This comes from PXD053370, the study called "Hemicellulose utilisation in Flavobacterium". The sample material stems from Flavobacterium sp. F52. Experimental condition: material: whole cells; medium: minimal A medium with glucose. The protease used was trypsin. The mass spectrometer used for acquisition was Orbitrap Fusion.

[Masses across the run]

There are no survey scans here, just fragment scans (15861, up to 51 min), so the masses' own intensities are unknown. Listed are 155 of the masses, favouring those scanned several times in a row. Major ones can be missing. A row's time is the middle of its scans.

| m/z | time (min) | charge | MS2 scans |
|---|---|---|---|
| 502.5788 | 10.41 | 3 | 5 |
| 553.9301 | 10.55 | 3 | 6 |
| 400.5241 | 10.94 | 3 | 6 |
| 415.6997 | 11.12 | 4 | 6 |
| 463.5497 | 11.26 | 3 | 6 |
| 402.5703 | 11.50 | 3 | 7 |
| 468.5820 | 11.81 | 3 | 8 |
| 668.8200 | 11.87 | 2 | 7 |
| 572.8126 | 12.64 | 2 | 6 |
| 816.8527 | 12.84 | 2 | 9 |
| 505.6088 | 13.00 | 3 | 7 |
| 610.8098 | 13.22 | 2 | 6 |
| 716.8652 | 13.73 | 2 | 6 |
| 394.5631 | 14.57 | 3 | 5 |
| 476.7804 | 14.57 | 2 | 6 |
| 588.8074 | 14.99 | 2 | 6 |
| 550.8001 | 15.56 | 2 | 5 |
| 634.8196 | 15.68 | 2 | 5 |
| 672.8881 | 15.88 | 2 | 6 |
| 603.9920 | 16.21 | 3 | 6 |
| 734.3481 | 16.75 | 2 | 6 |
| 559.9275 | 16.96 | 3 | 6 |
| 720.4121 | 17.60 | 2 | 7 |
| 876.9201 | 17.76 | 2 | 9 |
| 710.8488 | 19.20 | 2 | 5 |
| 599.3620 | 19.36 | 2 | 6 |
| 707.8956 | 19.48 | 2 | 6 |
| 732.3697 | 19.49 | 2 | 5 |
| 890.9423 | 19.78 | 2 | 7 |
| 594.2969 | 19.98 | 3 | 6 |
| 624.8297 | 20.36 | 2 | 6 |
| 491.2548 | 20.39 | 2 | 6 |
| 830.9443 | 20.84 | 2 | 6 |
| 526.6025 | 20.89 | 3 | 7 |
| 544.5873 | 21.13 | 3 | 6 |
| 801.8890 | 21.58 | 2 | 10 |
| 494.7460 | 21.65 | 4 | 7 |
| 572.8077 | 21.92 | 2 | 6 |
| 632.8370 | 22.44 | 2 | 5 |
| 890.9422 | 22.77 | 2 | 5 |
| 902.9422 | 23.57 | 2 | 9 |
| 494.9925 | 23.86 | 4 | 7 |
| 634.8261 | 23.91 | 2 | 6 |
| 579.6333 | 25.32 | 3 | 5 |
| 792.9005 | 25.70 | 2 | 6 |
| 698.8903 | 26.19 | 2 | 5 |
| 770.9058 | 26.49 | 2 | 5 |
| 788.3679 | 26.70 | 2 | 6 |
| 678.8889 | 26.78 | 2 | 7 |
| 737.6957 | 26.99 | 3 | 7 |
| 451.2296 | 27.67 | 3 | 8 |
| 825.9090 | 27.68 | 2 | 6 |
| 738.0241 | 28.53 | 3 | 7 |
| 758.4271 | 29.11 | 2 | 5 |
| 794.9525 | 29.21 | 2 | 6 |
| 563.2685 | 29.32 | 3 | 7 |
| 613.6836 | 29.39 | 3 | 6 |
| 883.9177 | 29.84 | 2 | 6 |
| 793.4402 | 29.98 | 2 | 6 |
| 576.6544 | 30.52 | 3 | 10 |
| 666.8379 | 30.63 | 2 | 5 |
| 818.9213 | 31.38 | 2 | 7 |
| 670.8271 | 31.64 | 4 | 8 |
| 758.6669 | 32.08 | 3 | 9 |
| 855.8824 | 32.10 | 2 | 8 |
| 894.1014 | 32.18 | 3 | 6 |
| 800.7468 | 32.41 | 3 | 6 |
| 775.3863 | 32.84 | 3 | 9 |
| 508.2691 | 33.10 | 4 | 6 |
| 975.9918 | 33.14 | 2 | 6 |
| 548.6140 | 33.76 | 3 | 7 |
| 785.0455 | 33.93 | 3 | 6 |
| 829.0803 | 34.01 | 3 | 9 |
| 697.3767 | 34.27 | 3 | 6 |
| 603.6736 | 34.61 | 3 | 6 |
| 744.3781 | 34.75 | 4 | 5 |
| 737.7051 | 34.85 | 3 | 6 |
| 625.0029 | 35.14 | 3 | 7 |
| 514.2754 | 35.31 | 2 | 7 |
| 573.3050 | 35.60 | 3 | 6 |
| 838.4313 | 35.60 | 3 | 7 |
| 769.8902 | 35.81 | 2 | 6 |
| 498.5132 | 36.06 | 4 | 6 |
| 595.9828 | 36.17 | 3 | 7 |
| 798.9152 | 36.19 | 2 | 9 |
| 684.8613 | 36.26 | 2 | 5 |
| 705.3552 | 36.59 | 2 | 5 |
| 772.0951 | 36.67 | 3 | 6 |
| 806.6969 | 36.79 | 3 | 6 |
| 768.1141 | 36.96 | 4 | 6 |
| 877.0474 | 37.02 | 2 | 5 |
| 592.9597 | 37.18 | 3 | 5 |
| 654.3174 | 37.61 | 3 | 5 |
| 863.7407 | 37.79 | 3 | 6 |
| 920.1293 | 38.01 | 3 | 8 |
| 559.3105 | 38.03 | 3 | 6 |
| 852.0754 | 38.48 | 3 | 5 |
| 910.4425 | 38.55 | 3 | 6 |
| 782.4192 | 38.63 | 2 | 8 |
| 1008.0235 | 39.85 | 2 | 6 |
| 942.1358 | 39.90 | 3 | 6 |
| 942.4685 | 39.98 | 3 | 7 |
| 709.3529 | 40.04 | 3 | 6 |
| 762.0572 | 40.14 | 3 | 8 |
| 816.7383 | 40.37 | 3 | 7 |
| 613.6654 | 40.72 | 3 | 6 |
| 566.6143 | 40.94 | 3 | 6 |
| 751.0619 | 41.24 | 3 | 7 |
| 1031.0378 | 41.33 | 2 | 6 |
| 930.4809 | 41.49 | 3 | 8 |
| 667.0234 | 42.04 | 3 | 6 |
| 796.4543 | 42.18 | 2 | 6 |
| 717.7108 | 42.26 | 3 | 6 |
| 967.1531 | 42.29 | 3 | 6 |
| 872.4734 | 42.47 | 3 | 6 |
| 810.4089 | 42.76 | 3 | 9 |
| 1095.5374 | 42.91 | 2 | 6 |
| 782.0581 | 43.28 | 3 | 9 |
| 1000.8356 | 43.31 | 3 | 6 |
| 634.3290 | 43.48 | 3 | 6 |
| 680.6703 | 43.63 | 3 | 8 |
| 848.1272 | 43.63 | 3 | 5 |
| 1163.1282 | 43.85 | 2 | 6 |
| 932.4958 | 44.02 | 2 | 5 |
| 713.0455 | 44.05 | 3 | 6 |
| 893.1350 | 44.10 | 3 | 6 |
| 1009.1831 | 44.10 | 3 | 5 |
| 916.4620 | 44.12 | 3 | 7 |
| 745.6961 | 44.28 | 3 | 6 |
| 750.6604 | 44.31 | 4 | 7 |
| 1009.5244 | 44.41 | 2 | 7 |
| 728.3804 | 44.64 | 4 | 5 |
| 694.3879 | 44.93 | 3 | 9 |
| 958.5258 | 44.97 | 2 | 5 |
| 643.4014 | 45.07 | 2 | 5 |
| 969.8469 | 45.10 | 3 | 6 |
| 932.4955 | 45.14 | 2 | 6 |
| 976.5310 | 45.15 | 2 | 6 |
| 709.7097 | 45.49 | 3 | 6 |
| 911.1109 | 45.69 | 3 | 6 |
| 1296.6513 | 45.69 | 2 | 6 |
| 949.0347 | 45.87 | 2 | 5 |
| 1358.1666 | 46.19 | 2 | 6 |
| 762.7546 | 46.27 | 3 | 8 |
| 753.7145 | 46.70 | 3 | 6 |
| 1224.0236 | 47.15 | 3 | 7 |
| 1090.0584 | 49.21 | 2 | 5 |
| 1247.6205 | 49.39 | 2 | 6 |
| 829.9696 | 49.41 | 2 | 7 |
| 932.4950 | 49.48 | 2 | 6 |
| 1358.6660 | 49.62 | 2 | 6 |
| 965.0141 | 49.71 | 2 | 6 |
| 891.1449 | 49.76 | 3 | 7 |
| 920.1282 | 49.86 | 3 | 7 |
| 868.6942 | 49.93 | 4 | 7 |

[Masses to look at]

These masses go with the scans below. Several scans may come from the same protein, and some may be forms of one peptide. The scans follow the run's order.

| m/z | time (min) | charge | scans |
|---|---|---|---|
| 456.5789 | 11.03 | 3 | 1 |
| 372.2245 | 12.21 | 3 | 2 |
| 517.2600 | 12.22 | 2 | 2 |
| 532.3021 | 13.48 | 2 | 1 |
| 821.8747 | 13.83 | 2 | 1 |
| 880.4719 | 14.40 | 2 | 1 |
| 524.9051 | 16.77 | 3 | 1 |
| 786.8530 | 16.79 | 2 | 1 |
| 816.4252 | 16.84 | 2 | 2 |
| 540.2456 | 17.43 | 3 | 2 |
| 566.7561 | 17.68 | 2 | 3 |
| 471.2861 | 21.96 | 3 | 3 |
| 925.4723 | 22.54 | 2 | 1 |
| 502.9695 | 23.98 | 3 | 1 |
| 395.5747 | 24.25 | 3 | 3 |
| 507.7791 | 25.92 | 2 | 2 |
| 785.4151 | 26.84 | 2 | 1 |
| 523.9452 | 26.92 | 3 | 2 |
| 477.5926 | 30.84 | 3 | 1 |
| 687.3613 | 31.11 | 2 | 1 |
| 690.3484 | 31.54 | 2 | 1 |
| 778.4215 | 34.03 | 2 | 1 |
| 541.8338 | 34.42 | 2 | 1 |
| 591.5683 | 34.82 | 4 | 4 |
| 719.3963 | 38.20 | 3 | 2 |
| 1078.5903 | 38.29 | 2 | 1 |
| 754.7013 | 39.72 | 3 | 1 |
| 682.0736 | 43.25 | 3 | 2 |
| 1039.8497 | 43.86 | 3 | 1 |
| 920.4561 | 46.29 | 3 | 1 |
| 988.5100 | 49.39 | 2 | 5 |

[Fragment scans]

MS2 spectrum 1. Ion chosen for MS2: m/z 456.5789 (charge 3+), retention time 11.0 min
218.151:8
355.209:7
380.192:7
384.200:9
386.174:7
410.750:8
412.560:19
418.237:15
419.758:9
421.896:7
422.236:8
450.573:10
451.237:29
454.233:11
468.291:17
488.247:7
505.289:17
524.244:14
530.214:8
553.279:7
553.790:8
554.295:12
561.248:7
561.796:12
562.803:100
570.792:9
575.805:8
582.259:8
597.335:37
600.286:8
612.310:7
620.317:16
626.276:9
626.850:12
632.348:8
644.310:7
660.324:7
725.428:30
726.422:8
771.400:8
Sequence: DKDGNLKEIHAK
Probability correct: 99%
Next best: none in contention
Annotation: 218.151 y2, 355.209 y3, 380.192 EIH internal, 410.750 y7-H2O++, 418.237 y11+++, 419.758 y7++, 450.573 parent-H2O+++, 468.291 y4, 505.289 y9++, 530.214 b5, 554.295 y10-NH3++, 562.803 y10++, 575.805 b10++, 597.335 y5, 626.276 b6-NH3, 626.850 y11++, 725.428 y6, 771.400 b7

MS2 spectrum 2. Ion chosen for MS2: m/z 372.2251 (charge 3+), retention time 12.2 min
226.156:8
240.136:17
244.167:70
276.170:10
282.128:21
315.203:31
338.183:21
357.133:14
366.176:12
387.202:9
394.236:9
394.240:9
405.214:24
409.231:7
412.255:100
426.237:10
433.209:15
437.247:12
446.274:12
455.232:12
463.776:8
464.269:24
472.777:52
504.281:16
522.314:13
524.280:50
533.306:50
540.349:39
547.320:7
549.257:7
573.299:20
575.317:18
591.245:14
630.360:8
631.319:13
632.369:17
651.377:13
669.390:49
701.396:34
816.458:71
Sequence: AVKFEKPAPK
Probability correct: 99%
Next best: none in contention
Annotation: 226.156 y2-H2O, 244.167 y2, 276.170 KF internal, 315.203 y3, 387.202 KFE-H2O internal, 405.214 KFE internal, 412.255 y4, 426.237 EKPA internal, 446.274 b4, 463.776 y8-H2O++, 464.269 y8-NH3++, 472.777 y8++, 504.281 VKFE internal, 522.314 y9++, 533.306 KFEK internal, 540.349 y5, 547.320 a5, 575.317 b5, 651.377 y6-H2O, 669.390 y6, 816.458 y7

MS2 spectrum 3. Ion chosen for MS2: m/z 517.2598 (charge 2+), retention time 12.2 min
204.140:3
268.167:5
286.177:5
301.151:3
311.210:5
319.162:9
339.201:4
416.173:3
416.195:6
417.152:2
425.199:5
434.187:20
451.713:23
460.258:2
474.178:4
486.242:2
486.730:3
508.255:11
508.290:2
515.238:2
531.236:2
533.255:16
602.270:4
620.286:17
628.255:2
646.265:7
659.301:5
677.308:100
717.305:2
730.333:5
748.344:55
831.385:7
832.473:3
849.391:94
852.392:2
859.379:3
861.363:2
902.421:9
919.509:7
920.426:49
Sequence: IATAGSVDDGK
Probability correct: 99%
Next best: none in contention
Annotation: 268.167 b3-H2O, 286.177 b3, 301.151 y3-H2O, 319.162 y3, 339.201 b4-H2O, 416.173 y4-H2O, 416.195 y9-H2O++, 425.199 y9++, 434.187 y4, 451.713 y10-H2O++, 508.255 parent-H2O++, 533.255 y5, 602.270 y6-H2O, 620.286 y6, 659.301 y7-H2O, 677.308 y7, 730.333 y8-H2O, 748.344 y8, 831.385 y9-H2O, 849.391 y9, 902.421 y10-H2O, 920.426 y10

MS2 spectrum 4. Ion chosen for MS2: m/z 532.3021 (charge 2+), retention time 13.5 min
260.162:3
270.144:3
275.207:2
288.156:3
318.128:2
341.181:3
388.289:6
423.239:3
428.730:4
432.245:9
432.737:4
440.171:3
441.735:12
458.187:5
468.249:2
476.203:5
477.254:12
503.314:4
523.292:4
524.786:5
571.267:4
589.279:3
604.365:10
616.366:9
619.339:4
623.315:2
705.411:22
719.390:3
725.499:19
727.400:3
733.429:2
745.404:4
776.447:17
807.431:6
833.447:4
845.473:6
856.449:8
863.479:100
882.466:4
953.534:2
Sequence: SISATTDLKK
Probability correct: 99%
Next best: none in contention
Annotation: 260.162 a3, 270.144 b3-H2O, 275.207 y2, 288.156 b3, 318.128 TTD internal, 341.181 b4-H2O, 388.289 y3, 423.239 y8-H2O++, 432.245 y8++, 503.314 y4, 523.292 parent-H2O++, 604.365 y5, 705.411 y6, 776.447 y7, 845.473 y8-H2O, 863.479 y8

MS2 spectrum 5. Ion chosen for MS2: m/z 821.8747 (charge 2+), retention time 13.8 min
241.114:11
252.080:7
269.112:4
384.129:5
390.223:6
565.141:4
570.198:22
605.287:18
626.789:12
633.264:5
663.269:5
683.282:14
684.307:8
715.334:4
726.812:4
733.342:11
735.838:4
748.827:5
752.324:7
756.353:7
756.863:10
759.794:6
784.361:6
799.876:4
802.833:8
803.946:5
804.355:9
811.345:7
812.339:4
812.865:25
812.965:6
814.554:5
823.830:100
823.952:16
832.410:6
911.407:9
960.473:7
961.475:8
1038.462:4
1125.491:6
Sequence: MHDGEIQVQSEQNK
Probability correct: 85%
Next best: MHDGELQVQSEQNK - 15%
Annotation for the leading candidate: 241.114 a2, 269.112 b2, 384.129 b3, 570.198 b5, 605.287 y5, 683.282 b6, 715.334 y6-H2O, 733.342 y6, 748.827 b13++, 756.353 y13++, 811.345 b7, 812.865 parent-H2O++, 832.410 y7, 960.473 y8, 961.475 y8 isotope, 1038.462 b9, 1125.491 b10

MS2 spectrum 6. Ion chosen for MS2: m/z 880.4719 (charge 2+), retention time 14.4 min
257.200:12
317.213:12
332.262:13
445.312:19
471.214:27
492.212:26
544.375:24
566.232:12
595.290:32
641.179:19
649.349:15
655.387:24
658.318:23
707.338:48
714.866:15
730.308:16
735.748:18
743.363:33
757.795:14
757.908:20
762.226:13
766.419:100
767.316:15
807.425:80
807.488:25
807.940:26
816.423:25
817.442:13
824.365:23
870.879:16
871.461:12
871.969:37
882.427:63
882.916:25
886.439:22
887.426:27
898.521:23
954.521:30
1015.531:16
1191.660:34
Sequence: LDNQVHVGHDTVIGKK
Probability correct: 99%
Next best: none in contention
Annotation: 445.312 y4, 471.214 b4, 544.375 y5, 658.318 b12++, 707.338 b6, 714.866 b13++, 743.363 b14++, 757.908 y14-NH3++, 766.419 y14++, 807.425 b15++, 871.461 parent-H2O++, 871.969 parent-NH3++, 954.521 y9

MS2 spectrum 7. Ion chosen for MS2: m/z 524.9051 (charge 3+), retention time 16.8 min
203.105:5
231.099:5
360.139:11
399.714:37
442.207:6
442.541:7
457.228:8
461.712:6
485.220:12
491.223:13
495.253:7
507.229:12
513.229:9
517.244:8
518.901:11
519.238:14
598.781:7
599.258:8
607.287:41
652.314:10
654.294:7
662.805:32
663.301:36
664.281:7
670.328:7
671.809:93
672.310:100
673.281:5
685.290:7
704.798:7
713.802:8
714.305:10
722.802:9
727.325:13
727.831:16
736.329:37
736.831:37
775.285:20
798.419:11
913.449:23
Sequence: TEEYHDFRGYAGK
Probability correct: 99%
Next best: none in contention
Annotation: 231.099 b2, 360.139 b3, 399.714 y7++, 457.228 y8++, 491.223 y12+++, 495.253 y5, 517.244 y9-NH3++, 518.901 parent-H2O+++, 519.238 parent-H2O+++ isotope, 607.287 y10++, 662.805 y11-H2O++, 663.301 y11-NH3++, 671.809 y11++, 672.310 y11++ isotope, 685.290 b11++, 704.798 b12-H2O++, 713.802 b12++, 714.305 b12++ isotope, 727.325 y12-H2O++, 727.831 y12-H2O++ isotope, 736.329 y12++, 736.831 y12++ isotope, 775.285 b6, 798.419 y7, 913.449 y8

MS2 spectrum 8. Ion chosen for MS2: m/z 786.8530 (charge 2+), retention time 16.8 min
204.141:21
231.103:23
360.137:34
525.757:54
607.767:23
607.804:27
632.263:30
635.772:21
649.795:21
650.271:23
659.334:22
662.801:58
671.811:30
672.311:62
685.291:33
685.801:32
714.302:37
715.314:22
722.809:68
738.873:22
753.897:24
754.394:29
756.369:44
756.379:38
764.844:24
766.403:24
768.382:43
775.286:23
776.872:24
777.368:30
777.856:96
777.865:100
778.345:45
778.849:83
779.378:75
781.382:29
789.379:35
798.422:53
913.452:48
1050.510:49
The same neutral mass as scan 7, at another charge and at about the same time. Shared peaks include scan 7's b3, b6, b11++, y7, y8 and y11++.
Sequence: TEEYHDFRGYAGK
Probability correct: 99%
Next best: none in contention
Annotation: 360.137 b3, 525.757 y9++, 662.801 y11-H2O++, 671.811 y11++, 685.291 b11++, 775.286 b6, 777.856 parent-H2O++, 778.345 parent-NH3++, 778.849 parent-NH3++ isotope, 798.422 y7, 913.452 y8, 1050.510 y9

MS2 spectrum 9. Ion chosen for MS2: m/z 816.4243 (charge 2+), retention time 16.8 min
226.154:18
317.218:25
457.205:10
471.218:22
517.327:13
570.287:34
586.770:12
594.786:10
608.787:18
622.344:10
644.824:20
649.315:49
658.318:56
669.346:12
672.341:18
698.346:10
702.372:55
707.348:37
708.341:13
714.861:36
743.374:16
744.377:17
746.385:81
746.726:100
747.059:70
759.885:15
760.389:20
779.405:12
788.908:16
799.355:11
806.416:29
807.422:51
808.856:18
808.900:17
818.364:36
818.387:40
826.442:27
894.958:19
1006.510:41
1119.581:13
Relative to scan 6, the neutral mass is about 128.10 Da lighter. Recurring here: scan 6's b4, b6, b12++, b13++ and b14++. Shifted by that mass, divided by the ion's charge: that scan's y4 to 317.218 (y3 here), y9 to 826.442 (y8 here), y14++ to 702.372 (y13++ here).
Sequence: LDNQVHVGHDTVIGK
Probability correct: 99%
Next best: none in contention
Annotation: 317.218 y3, 457.205 DNQV internal, 471.218 b4, 517.327 y5, 570.287 b5, 608.787 b11++, 649.315 b12-H2O++, 658.318 b12++, 702.372 y13++, 707.348 b6, 714.861 b13++, 743.374 b14++, 759.885 y14++, 760.389 y14++ isotope, 806.416 b7, 807.422 parent-H2O++, 826.442 y8

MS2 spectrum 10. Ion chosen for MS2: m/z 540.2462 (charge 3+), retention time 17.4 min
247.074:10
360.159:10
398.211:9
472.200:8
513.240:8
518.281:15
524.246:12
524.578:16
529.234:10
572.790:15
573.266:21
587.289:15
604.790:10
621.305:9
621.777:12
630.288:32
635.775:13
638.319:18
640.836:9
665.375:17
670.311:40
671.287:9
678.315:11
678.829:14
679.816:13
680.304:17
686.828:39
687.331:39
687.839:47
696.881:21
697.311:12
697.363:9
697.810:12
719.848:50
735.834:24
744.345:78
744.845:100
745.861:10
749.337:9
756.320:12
Sequence: MDLNFNKNEDHNK
Probability correct: 99%
Next best: none in contention
Annotation: 247.074 b2, 360.159 b3, 398.211 y3, 513.240 y4, 573.266 y9++, 621.777 y10-NH3++, 630.288 y10++, 671.287 b11-NH3++, 678.315 y11-NH3++, 686.828 y11++, 687.331 y11++ isotope, 687.839 y11++ 2nd isotope, 735.834 y12-NH3++, 744.345 y12++, 744.845 y12++ isotope, 756.320 y6

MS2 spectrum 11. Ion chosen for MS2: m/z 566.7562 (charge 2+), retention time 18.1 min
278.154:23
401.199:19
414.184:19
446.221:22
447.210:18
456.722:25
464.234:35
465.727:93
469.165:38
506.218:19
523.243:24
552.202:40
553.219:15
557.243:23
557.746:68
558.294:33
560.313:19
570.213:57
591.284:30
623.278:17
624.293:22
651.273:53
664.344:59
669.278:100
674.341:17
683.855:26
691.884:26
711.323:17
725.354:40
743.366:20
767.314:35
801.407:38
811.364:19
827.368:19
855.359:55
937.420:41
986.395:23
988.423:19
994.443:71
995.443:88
Sequence: SN(+0.98)EHTVWMK
Probability correct: 99%
Next best: none in contention
Annotation: 278.154 y2, 446.221 y3-H2O, 447.210 y3-NH3, 456.722 y7-H2O++, 464.234 y3, 465.727 y7++, 469.165 b4, 523.243 y8++, 552.202 b5-H2O, 557.746 parent-H2O++, 570.213 b5, 651.273 b6-H2O, 664.344 y5, 669.278 b6, 801.407 y6, 827.368 a7, 855.359 b7, 986.395 b8

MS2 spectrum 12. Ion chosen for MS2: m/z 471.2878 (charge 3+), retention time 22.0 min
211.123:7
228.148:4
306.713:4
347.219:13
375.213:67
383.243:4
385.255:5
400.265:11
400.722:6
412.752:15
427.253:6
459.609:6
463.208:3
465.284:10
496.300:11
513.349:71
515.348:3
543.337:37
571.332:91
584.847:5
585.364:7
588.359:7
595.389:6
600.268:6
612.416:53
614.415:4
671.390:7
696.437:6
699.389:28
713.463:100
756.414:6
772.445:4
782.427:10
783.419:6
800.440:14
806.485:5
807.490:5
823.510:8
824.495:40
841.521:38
Sequence: ARFPVQTVIRPK
Probability correct: 99%
Next best: none in contention
Annotation: 228.148 b2, 306.713 y5++, 347.219 a3, 375.213 b3, 400.265 y3, 400.722 b7++, 412.752 y7-NH3++, 465.284 parent-H2O+++, 513.349 y4, 543.337 a5, 571.332 b5, 584.847 b10++, 595.389 y5-NH3, 612.416 y5, 696.437 y6-NH3, 699.389 b6, 713.463 y6, 772.445 a7, 782.427 b7-H2O, 800.440 b7, 823.510 y7-H2O, 824.495 y7-NH3, 841.521 y7

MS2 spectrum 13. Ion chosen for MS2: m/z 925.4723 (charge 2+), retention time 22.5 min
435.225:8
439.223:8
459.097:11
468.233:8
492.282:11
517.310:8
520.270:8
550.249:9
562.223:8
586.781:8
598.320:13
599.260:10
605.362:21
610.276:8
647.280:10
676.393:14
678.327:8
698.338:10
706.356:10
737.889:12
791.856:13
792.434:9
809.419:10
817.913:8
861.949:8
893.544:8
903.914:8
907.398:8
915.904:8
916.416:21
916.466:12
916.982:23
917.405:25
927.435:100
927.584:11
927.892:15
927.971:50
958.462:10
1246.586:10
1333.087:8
Sequence: KSYIIADTPGHVEYTR
Probability correct: 90%
Next best: none in contention
Annotation: 439.223 y3, 492.282 b4, 550.249 y4-H2O, 605.362 b5, 676.393 b6, 706.356 b13++, 817.913 y14++, 916.466 parent-H2O++, 958.462 y8

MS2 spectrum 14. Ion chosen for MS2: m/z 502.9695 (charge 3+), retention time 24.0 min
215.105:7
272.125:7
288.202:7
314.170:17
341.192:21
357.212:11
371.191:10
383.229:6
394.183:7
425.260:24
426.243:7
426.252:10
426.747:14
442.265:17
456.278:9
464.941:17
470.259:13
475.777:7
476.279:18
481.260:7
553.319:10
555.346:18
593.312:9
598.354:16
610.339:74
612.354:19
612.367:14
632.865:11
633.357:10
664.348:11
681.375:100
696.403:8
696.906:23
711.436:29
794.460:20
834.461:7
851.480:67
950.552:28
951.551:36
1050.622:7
Sequence: unassigned
Several fragments fit a peptide of similar m/z: IKDVVVGIAGQHIR, 3+, precursor 502.30. Ions: 288.202 y2, 357.212 b3, 425.260 y3, 456.278 b4, 553.319 y4, 610.339 y5, 681.375 y6, 711.436 b7, 794.460 y7, 851.480 y8, 950.552 y9

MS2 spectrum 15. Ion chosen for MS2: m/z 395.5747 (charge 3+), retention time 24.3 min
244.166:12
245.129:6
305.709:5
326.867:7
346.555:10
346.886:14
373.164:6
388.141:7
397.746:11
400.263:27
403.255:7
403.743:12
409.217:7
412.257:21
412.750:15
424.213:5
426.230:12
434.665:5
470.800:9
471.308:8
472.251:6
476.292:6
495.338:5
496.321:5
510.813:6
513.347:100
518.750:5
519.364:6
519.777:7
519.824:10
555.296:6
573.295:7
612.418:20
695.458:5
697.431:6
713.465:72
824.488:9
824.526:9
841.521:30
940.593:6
Against scan 12, this peptide measures about 227.14 Da lighter. Shared peaks include that scan's y3, y4, y5, y6 and y7. Shifted by that mass: that scan's b6 to 472.251 (b4 here), b7 to 573.295 (b5 here).
Sequence: FPVQTVIRPK
Probability correct: 99%
Next best: none in contention
Annotation: 244.166 y2, 245.129 b2, 346.555 y9+++, 400.263 y3, 412.257 y7-H2O++, 412.750 y7-NH3++, 426.230 PVQT internal, 470.800 y8++, 472.251 b4, 495.338 y4-H2O, 496.321 y4-NH3, 510.813 y9-NH3++, 513.347 y4, 555.296 b5-H2O, 573.295 b5, 612.418 y5, 695.458 y6-H2O, 713.465 y6, 824.488 y7-NH3, 841.521 y7, 940.593 y8

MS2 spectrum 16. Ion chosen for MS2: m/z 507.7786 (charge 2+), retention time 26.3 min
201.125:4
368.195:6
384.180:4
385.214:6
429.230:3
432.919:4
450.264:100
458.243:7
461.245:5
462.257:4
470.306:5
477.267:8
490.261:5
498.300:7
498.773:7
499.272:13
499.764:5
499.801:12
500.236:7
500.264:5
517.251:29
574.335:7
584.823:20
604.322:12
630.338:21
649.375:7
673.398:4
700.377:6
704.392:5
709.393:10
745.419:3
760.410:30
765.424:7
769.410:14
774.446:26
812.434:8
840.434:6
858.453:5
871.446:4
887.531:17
Sequence: DLRIPNMR
Probability correct: 99%
Next best: none in contention
Annotation: 201.125 a2, 368.195 b3-NH3, 385.214 b3, 450.264 y7++, 470.306 a4, 498.300 b4, 498.773 parent-H2O++, 517.251 y4, 630.338 y5, 709.393 b6, 769.410 y6-NH3, 812.434 a7, 840.434 b7

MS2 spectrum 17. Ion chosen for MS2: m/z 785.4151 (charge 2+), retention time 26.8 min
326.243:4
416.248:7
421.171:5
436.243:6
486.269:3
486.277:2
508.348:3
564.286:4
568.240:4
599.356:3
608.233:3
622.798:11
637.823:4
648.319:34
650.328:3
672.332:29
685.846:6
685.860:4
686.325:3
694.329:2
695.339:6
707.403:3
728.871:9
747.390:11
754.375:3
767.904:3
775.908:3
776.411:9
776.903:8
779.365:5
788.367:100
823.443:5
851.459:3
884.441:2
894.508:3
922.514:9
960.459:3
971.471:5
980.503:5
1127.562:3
Sequence: ILVC(+57.02)ISHVPDTTSK
Probability correct: 99%
Next best: none in contention
Annotation: 326.243 b3, 436.243 y4, 486.277 b4, 599.356 b5, 622.798 y11++, 648.319 y6, 672.332 y12++, 728.871 y13++, 747.390 y7, 776.411 parent-H2O++, 776.903 parent-NH3++, 823.443 b7, 884.441 y8, 922.514 b8, 971.471 y9

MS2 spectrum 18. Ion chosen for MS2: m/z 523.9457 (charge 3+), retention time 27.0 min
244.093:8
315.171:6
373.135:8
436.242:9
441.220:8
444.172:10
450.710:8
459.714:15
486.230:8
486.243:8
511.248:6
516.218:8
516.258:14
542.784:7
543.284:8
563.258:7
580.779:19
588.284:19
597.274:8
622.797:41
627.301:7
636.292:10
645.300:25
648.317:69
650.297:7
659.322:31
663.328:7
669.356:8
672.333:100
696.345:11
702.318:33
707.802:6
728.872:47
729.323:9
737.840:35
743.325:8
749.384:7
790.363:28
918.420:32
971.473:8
The same neutral mass as scan 17, in a different charge state and at about the same time. The peaks in common include scan 17's y4, y6, y9, y11++, y12++ and y13++.
Sequence: ILVC(+57.02)ISHVPDTTSK
Probability correct: 99%
Next best: none in contention
Annotation: 436.242 y4, 486.243 y9++, 542.784 y10++, 543.284 y10++ isotope, 622.797 y11++, 648.317 y6, 663.328 y12-H2O++, 672.333 y12++, 728.872 y13++, 971.473 y9

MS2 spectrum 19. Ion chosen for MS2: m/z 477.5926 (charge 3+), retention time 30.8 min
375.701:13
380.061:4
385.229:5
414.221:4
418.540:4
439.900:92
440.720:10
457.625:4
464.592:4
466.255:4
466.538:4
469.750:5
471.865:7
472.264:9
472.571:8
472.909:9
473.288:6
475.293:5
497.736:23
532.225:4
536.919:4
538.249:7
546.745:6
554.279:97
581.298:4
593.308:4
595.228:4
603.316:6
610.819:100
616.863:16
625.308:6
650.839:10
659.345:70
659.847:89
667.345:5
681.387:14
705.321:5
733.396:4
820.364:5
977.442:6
Sequence: LPLLDEYNAARR
Probability correct: 99%
Next best: none in contention
Annotation: 375.701 y6++, 385.229 y3-NH3, 439.900 y11+++, 473.288 y4, 497.736 y8++, 554.279 y9++, 610.819 y10++, 659.345 y11++, 659.847 y11++ isotope, 977.442 y8-NH3

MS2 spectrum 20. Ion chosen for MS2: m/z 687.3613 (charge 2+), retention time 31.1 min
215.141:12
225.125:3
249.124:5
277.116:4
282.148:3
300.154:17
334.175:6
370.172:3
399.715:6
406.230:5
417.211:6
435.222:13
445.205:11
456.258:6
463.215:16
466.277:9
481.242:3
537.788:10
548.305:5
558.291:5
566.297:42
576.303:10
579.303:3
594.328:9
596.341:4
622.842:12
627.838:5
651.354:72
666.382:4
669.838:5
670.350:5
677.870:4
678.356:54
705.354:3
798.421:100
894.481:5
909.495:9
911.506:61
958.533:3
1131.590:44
Sequence: EIGYLFGQYKR
Probability correct: 99%
Next best: none in contention
Annotation: 215.141 a2, 225.125 b2-H2O, 282.148 b3-H2O, 300.154 b3, 334.175 IGY internal, 399.715 y6++, 435.222 a4, 445.205 b4-H2O, 456.258 y7++, 463.215 b4, 466.277 y3, 481.242 GYLF internal, 537.788 y8++, 548.305 a5, 558.291 b5-H2O, 566.297 y9++, 576.303 b5, 594.328 y4, 622.842 y10++, 651.354 y5, 678.356 parent-H2O++, 705.354 b6-H2O, 798.421 y6, 894.481 y7-NH3, 911.506 y7, 1131.590 y9

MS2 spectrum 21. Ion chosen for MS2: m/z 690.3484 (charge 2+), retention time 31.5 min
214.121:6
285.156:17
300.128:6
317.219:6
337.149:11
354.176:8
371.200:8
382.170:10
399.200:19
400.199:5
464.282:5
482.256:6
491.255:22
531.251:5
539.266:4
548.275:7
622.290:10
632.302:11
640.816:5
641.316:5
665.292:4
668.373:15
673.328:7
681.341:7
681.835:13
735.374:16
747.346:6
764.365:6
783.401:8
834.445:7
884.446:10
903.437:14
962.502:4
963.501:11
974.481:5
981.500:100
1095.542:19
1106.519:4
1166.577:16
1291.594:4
Sequence: VNANPTDGFFVAK
Probability correct: 99%
Next best: none in contention
Annotation: 214.121 b2, 285.156 b3, 300.128 NAN internal, 317.219 y3, 371.200 a4, 382.170 b4-NH3, 399.200 b4, 464.282 y4, 482.256 y9-H2O++, 491.255 y9++, 539.266 y10-H2O++, 548.275 y10++, 632.302 y12-NH3++, 640.816 y12++, 641.316 y12++ isotope, 665.292 PTDGFF internal, 668.373 y6, 681.341 parent-H2O++, 681.835 parent-NH3++, 783.401 y7, 884.446 y8, 963.501 y9-H2O, 981.500 y9, 1095.542 y10, 1166.577 y11
Probable co-eluting peptide: LHANEGIVQMAGVEDNLEK, 3+, precursor 689.67. Ions: 622.290 b6, 735.374 b7, 747.346 y6, 834.445 b8, 903.437 y8, 962.502 b9, 974.481 y9

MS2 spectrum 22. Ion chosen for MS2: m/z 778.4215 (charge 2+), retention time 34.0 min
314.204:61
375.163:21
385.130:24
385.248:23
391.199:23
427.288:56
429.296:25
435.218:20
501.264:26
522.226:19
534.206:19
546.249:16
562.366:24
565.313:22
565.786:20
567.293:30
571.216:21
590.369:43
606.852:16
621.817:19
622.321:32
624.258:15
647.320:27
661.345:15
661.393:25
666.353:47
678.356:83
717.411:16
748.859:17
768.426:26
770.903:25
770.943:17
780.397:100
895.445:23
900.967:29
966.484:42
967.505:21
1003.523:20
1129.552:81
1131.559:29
Sequence: SILIYAESAEGKFK
Probability correct: 90%
Next best: none in contention
Annotation: 314.204 b3, 427.288 b4, 621.817 y11++, 661.393 b6, 678.356 y12++, 895.445 y8, 966.484 y9, 1129.552 y10

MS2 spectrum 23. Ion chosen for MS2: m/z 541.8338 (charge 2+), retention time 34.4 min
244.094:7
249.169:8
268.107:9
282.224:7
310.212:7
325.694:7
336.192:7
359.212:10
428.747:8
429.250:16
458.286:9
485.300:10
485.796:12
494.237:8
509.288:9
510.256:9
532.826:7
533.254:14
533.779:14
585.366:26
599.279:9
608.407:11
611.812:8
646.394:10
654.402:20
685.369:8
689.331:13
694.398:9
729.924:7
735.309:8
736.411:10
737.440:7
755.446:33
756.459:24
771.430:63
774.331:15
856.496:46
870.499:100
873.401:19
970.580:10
Sequence: LVVGESLIPR
Probability correct: 90%
Next best: none in contention
Annotation: 532.826 parent-H2O++, 585.366 y5, 771.430 y7, 870.499 y8

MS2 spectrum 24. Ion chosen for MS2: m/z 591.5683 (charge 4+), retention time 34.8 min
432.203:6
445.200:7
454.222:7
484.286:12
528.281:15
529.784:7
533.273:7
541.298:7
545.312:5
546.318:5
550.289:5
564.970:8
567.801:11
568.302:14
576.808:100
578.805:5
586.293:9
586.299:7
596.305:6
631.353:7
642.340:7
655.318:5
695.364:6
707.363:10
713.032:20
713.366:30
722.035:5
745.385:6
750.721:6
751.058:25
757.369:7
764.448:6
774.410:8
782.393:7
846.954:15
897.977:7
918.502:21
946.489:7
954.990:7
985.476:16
Sequence: LLDLDTPSKLDPHSSIFTHVK
Probability correct: 90%
Next best: none in contention
Annotation: 484.286 y4, 528.281 y9++, 541.298 PSKLD internal, 564.970 y15+++, 567.801 y10-H2O++, 568.302 y10-H2O++ isotope, 576.808 y10++, 631.353 y5, 713.032 y19+++, 713.366 y19+++ isotope, 750.721 y20+++, 846.954 y15++, 918.502 y8, 954.990 y17++

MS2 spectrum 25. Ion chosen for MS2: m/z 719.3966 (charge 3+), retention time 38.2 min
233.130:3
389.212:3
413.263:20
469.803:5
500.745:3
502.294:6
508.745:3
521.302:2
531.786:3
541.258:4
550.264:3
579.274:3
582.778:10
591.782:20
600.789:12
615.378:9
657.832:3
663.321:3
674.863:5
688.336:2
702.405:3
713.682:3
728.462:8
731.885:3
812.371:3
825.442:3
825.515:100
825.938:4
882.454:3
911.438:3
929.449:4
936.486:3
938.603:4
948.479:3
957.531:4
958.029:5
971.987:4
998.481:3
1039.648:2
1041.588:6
Sequence: EIDGGKETVSTTLPLIIGGQK
Probability correct: 99%
Next best: none in contention
Annotation: 389.212 y4, 413.263 y8++, 469.803 y9++, 502.294 y5, 508.745 b10++, 550.264 b11-H2O++, 600.789 b12-H2O++, 615.378 y6, 657.832 b13-NH3++, 728.462 y7, 812.371 b8-H2O, 825.515 y8, 911.438 b9-H2O, 929.449 b9, 938.603 y9, 957.531 y19++, 958.029 y19++ isotope, 998.481 b10-H2O, 1039.648 y10

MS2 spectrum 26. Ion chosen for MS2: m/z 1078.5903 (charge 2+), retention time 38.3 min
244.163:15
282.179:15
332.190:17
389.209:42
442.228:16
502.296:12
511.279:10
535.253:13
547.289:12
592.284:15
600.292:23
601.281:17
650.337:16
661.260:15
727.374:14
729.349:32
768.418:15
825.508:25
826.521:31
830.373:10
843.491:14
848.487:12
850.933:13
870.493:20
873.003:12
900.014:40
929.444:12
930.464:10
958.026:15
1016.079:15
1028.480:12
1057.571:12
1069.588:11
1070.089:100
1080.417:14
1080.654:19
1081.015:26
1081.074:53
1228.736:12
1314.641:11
Same neutral mass as scan 25, at another charge and at about the same time. The peaks in common include scan 25's b9, y4, y5 and y8.
Sequence: EIDGGKETVSTTLPLIIGGQK
Probability correct: 90%
Next best: none in contention
Annotation: 332.190 y3, 389.209 y4, 502.296 y5, 600.292 b6, 601.281 b12-NH3++, 729.349 b7, 825.508 y8, 830.373 b8, 900.014 y18++, 929.444 b9, 1069.588 parent-H2O++, 1070.089 parent-NH3++, 1314.641 b13-NH3

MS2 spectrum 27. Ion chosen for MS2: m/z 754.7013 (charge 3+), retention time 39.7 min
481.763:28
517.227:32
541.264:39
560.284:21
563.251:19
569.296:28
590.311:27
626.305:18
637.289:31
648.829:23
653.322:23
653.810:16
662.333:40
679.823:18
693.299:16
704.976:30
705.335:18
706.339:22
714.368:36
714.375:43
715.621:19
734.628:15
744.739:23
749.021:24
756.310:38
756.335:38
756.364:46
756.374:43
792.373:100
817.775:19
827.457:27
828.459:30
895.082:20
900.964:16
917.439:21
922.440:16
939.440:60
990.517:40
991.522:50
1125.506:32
Sequence: GKAQEISIYFGEFSDNDITK
Probability correct: 90%
Next best: none in contention
Annotation: 560.284 b10-H2O++, 563.251 y10++, 569.296 b10++, 590.311 y5, 653.322 b12-H2O++, 653.810 b12-NH3++, 662.333 b12++, 705.335 y6, 714.375 b7, 749.021 parent-NH3+++, 792.373 y7, 827.457 b8, 939.440 y8, 990.517 b9, 1125.506 y10

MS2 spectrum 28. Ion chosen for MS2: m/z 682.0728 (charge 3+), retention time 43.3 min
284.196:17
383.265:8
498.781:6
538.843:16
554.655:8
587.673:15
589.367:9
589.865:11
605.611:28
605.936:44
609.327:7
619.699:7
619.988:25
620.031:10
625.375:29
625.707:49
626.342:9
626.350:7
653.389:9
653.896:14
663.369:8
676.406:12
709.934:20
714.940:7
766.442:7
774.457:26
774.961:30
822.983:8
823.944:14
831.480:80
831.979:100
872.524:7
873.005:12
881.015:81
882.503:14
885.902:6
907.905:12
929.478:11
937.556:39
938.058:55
Sequence: GIIVNELQTPLSHLVLLGK
Probability correct: 90%
Next best: none in contention
Annotation: 284.196 b3, 383.265 b4, 538.843 y10++, 589.367 y11++, 589.865 y11++ isotope, 609.327 b6-NH3, 625.375 y17+++, 625.707 y17+++ isotope, 626.350 b6, 676.406 parent-NH3+++, 709.934 y13++, 774.457 y14++, 774.961 y14++ isotope, 831.480 y15++, 831.979 y15++ isotope, 881.015 y16++, 937.556 y17++, 938.058 y17++ isotope

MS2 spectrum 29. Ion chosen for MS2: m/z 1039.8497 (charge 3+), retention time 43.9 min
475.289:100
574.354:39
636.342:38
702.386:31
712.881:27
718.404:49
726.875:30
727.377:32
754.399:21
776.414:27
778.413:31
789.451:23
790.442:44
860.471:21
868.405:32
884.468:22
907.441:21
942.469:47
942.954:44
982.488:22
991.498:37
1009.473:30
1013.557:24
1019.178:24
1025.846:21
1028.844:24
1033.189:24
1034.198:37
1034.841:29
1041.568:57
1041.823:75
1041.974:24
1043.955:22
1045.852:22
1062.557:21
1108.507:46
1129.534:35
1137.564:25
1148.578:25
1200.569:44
Sequence: QIHGLELIASENFVSDEVM(+15.99)EAAGSVLTNK
Probability correct: 90%
Next best: none in contention
Annotation: 475.289 y4, 574.354 y5, 718.404 y7, 726.875 b13++, 727.377 b13++ isotope, 776.414 b14++, 789.451 y8, 860.471 y9, 982.488 b18-H2O++, 991.498 b18++, 1129.534 b20++, 1200.569 b22++

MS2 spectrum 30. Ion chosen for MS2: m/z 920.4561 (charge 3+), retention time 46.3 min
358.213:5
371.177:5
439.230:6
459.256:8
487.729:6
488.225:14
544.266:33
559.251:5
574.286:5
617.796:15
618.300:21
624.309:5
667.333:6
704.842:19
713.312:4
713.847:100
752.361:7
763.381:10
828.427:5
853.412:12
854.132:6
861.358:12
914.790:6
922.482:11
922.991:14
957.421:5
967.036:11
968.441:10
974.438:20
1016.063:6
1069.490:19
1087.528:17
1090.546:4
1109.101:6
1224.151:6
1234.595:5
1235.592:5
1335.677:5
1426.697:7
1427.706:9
Sequence: LLADEGM(+15.99)N(+0.98)ILFVPFLTDTQNAYTR
Probability correct: 70%
Next best: none in contention
Annotation: 358.213 PFL internal, 439.230 y3, 459.256 PFLT internal, 574.286 PFLTD internal, 624.309 y5, 704.842 y12-H2O++, 713.847 y12++, 752.361 y6, 763.381 y13++, 853.412 y7, 861.358 b8, 914.790 parent-NH3+++, 957.421 b9-NH3, 968.441 y8, 974.438 b9, 1069.490 y9, 1087.528 b10, 1234.595 b11, 1235.592 b11 isotope, 1426.697 y12, 1427.706 y12 isotope

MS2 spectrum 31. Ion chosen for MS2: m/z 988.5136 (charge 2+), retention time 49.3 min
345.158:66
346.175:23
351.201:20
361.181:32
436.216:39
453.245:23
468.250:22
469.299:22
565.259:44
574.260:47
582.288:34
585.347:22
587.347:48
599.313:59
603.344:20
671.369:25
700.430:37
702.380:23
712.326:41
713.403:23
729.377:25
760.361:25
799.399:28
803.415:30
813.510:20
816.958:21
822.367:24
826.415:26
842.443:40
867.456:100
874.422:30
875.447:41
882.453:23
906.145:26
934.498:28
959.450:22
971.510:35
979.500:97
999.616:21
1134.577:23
Sequence: NMVTGASTSQVSIILIDAR
Probability correct: 85%
Next best: none in contention
Annotation: 345.158 b3, 361.181 y3, 574.260 b6, 587.347 y5, 700.430 y6, 813.510 y7, 999.616 y9
Probable co-eluting peptide: QNPIEFIEAGDIGAAVGFK, 2+, precursor 988.51. Ions: 351.201 y3, 453.245 b4, 582.288 b5, 934.498 y10, 1134.577 y12

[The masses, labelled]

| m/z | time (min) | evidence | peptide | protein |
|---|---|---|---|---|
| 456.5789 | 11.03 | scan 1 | DKDGNLKEIHAK | Ferredoxin--NADP reductase (A0AAC9GIV8) |
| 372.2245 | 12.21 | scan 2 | AVKFEKPAPK | Electron transfer flavoprotein subunit beta (A0A444W318) |
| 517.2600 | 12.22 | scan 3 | IATAGSVDDGK | sulfate adenylyltransferase (A0A444W375) |
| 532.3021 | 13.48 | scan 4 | SISATTDLKK | DUF3347 domain-containing protein (A0AAC9GID2) |
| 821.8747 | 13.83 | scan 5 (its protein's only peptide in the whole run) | MHDGEIQVQSEQNK | histidine kinase (A0A444VZS5) (rests on one peptide) |
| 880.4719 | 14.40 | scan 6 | LDNQVHVGHDTVIGKK | UDP-3-O-[3-hydroxymyristoyl] glucosamine N-acyltransferase (A0ABY0LNJ7) |
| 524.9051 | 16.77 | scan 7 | TEEYHDFRGYAGK | sulfate adenylyltransferase (A0A444W375) |
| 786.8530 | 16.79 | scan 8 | TEEYHDFRGYAGK | sulfate adenylyltransferase (A0A444W375) |
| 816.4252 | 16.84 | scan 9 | LDNQVHVGHDTVIGK | UDP-3-O-[3-hydroxymyristoyl] glucosamine N-acyltransferase (A0ABY0LNJ7) |
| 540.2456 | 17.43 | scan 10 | MDLNFNKNEDHNK | Acetyl-CoA carboxylase, carboxyltransferase component (A0ABY0LKX6) |
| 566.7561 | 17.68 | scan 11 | SN(+0.98)EHTVWMK | a variant or close relative of DUF3347 domain-containing protein (A0AAC9GID2) |
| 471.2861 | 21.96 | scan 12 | ARFPVQTVIRPK | sulfate adenylyltransferase (A0A444W375) |
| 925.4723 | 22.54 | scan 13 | KSYIIADTPGHVEYTR | sulfate adenylyltransferase (A0A444W375) |
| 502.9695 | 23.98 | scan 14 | unlabelled | - |
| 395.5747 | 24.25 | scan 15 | FPVQTVIRPK | sulfate adenylyltransferase (A0A444W375) |
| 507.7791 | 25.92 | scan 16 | DLRIPNMR | Electron transfer flavoprotein subunit beta (A0A444W318) |
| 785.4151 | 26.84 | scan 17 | ILVC(+57.02)ISHVPDTTSK | Electron transfer flavoprotein subunit beta (A0A444W318) |
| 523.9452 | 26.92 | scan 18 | ILVC(+57.02)ISHVPDTTSK | Electron transfer flavoprotein subunit beta (A0A444W318) |
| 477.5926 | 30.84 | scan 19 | LPLLDEYNAARR | - |
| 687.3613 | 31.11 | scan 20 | EIGYLFGQYKR | Glutamate dehydrogenase (A0A444W0T0) |
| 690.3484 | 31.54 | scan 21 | VNANPTDGFFVAK | Electron transfer flavoprotein subunit beta (A0A444W318) |
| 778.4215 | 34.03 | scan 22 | SILIYAESAEGKFK | Electron transfer flavoprotein alpha subunit apoprotein (A0ABY0L8D6) |
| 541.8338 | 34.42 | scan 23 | LVVGESLIPR | Ferredoxin--NADP reductase (A0AAC9GIV8) |
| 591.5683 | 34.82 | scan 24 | LLDLDTPSKLDPHSSIFTHVK | Ferredoxin--NADP reductase (A0AAC9GIV8) |
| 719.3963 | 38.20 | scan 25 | EIDGGKETVSTTLPLIIGGQK | Electron transfer flavoprotein subunit beta (A0A444W318) |
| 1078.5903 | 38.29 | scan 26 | EIDGGKETVSTTLPLIIGGQK | Electron transfer flavoprotein subunit beta (A0A444W318) |
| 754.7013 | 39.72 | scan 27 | GKAQEISIYFGEFSDNDITK | - |
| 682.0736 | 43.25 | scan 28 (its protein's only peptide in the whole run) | GIIVNELQTPLSHLVLLGK | ppsA (rests on one peptide) |
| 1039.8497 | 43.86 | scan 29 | QIHGLELIASENFVSDEVM(+15.99)EAAGSVLTNK | - |
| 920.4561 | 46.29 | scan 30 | LLADEGM(+15.99)N(+0.98)ILFVPFLTDTQNAYTR (uncertain) | - |
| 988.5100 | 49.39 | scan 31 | NMVTGASTSQVSIILIDAR | sulfate adenylyltransferase (A0A444W375) |

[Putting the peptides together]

- Scans 1, 23 and 24: 3 peptides of Ferredoxin--NADP reductase (BB050_01499, A0AAC9GIV8, Flavobacterium anhuiense). These scans cover residues 42-51, 145-156 and 171-191 of its 416 residues.
- Scans 2, 16, 17, 18, 21, 25 and 26: 5 peptides of Electron transfer flavoprotein subunit beta (NU08_1075, A0A444W318, Flavobacterium anhuiense). These scans cover residues 3-16, 85-97, 156-176, 183-190 and 214-223 of its 248 residues.
- Scans 3, 7, 8, 12, 13, 15 and 31: 6 peptides of sulfate adenylyltransferase (NU08_1103, A0A444W375, Flavobacterium anhuiense). These scans cover residues 6-16, 81-115 and 221-245 of its 414 residues.
- Scans 4 and 11: 2 peptides of DUF3347 domain-containing protein (BB050_02332, A0AAC9GID2, Flavobacterium anhuiense) or of its close relatives.
- Scans 6 and 9: 2 peptides of UDP-3-O-[3-hydroxymyristoyl] glucosamine N-acyltransferase (SAMN02927916_2070, A0ABY0LNJ7, Flavobacterium anhuiense). These scans cover residues 210-225 of its 309 residues.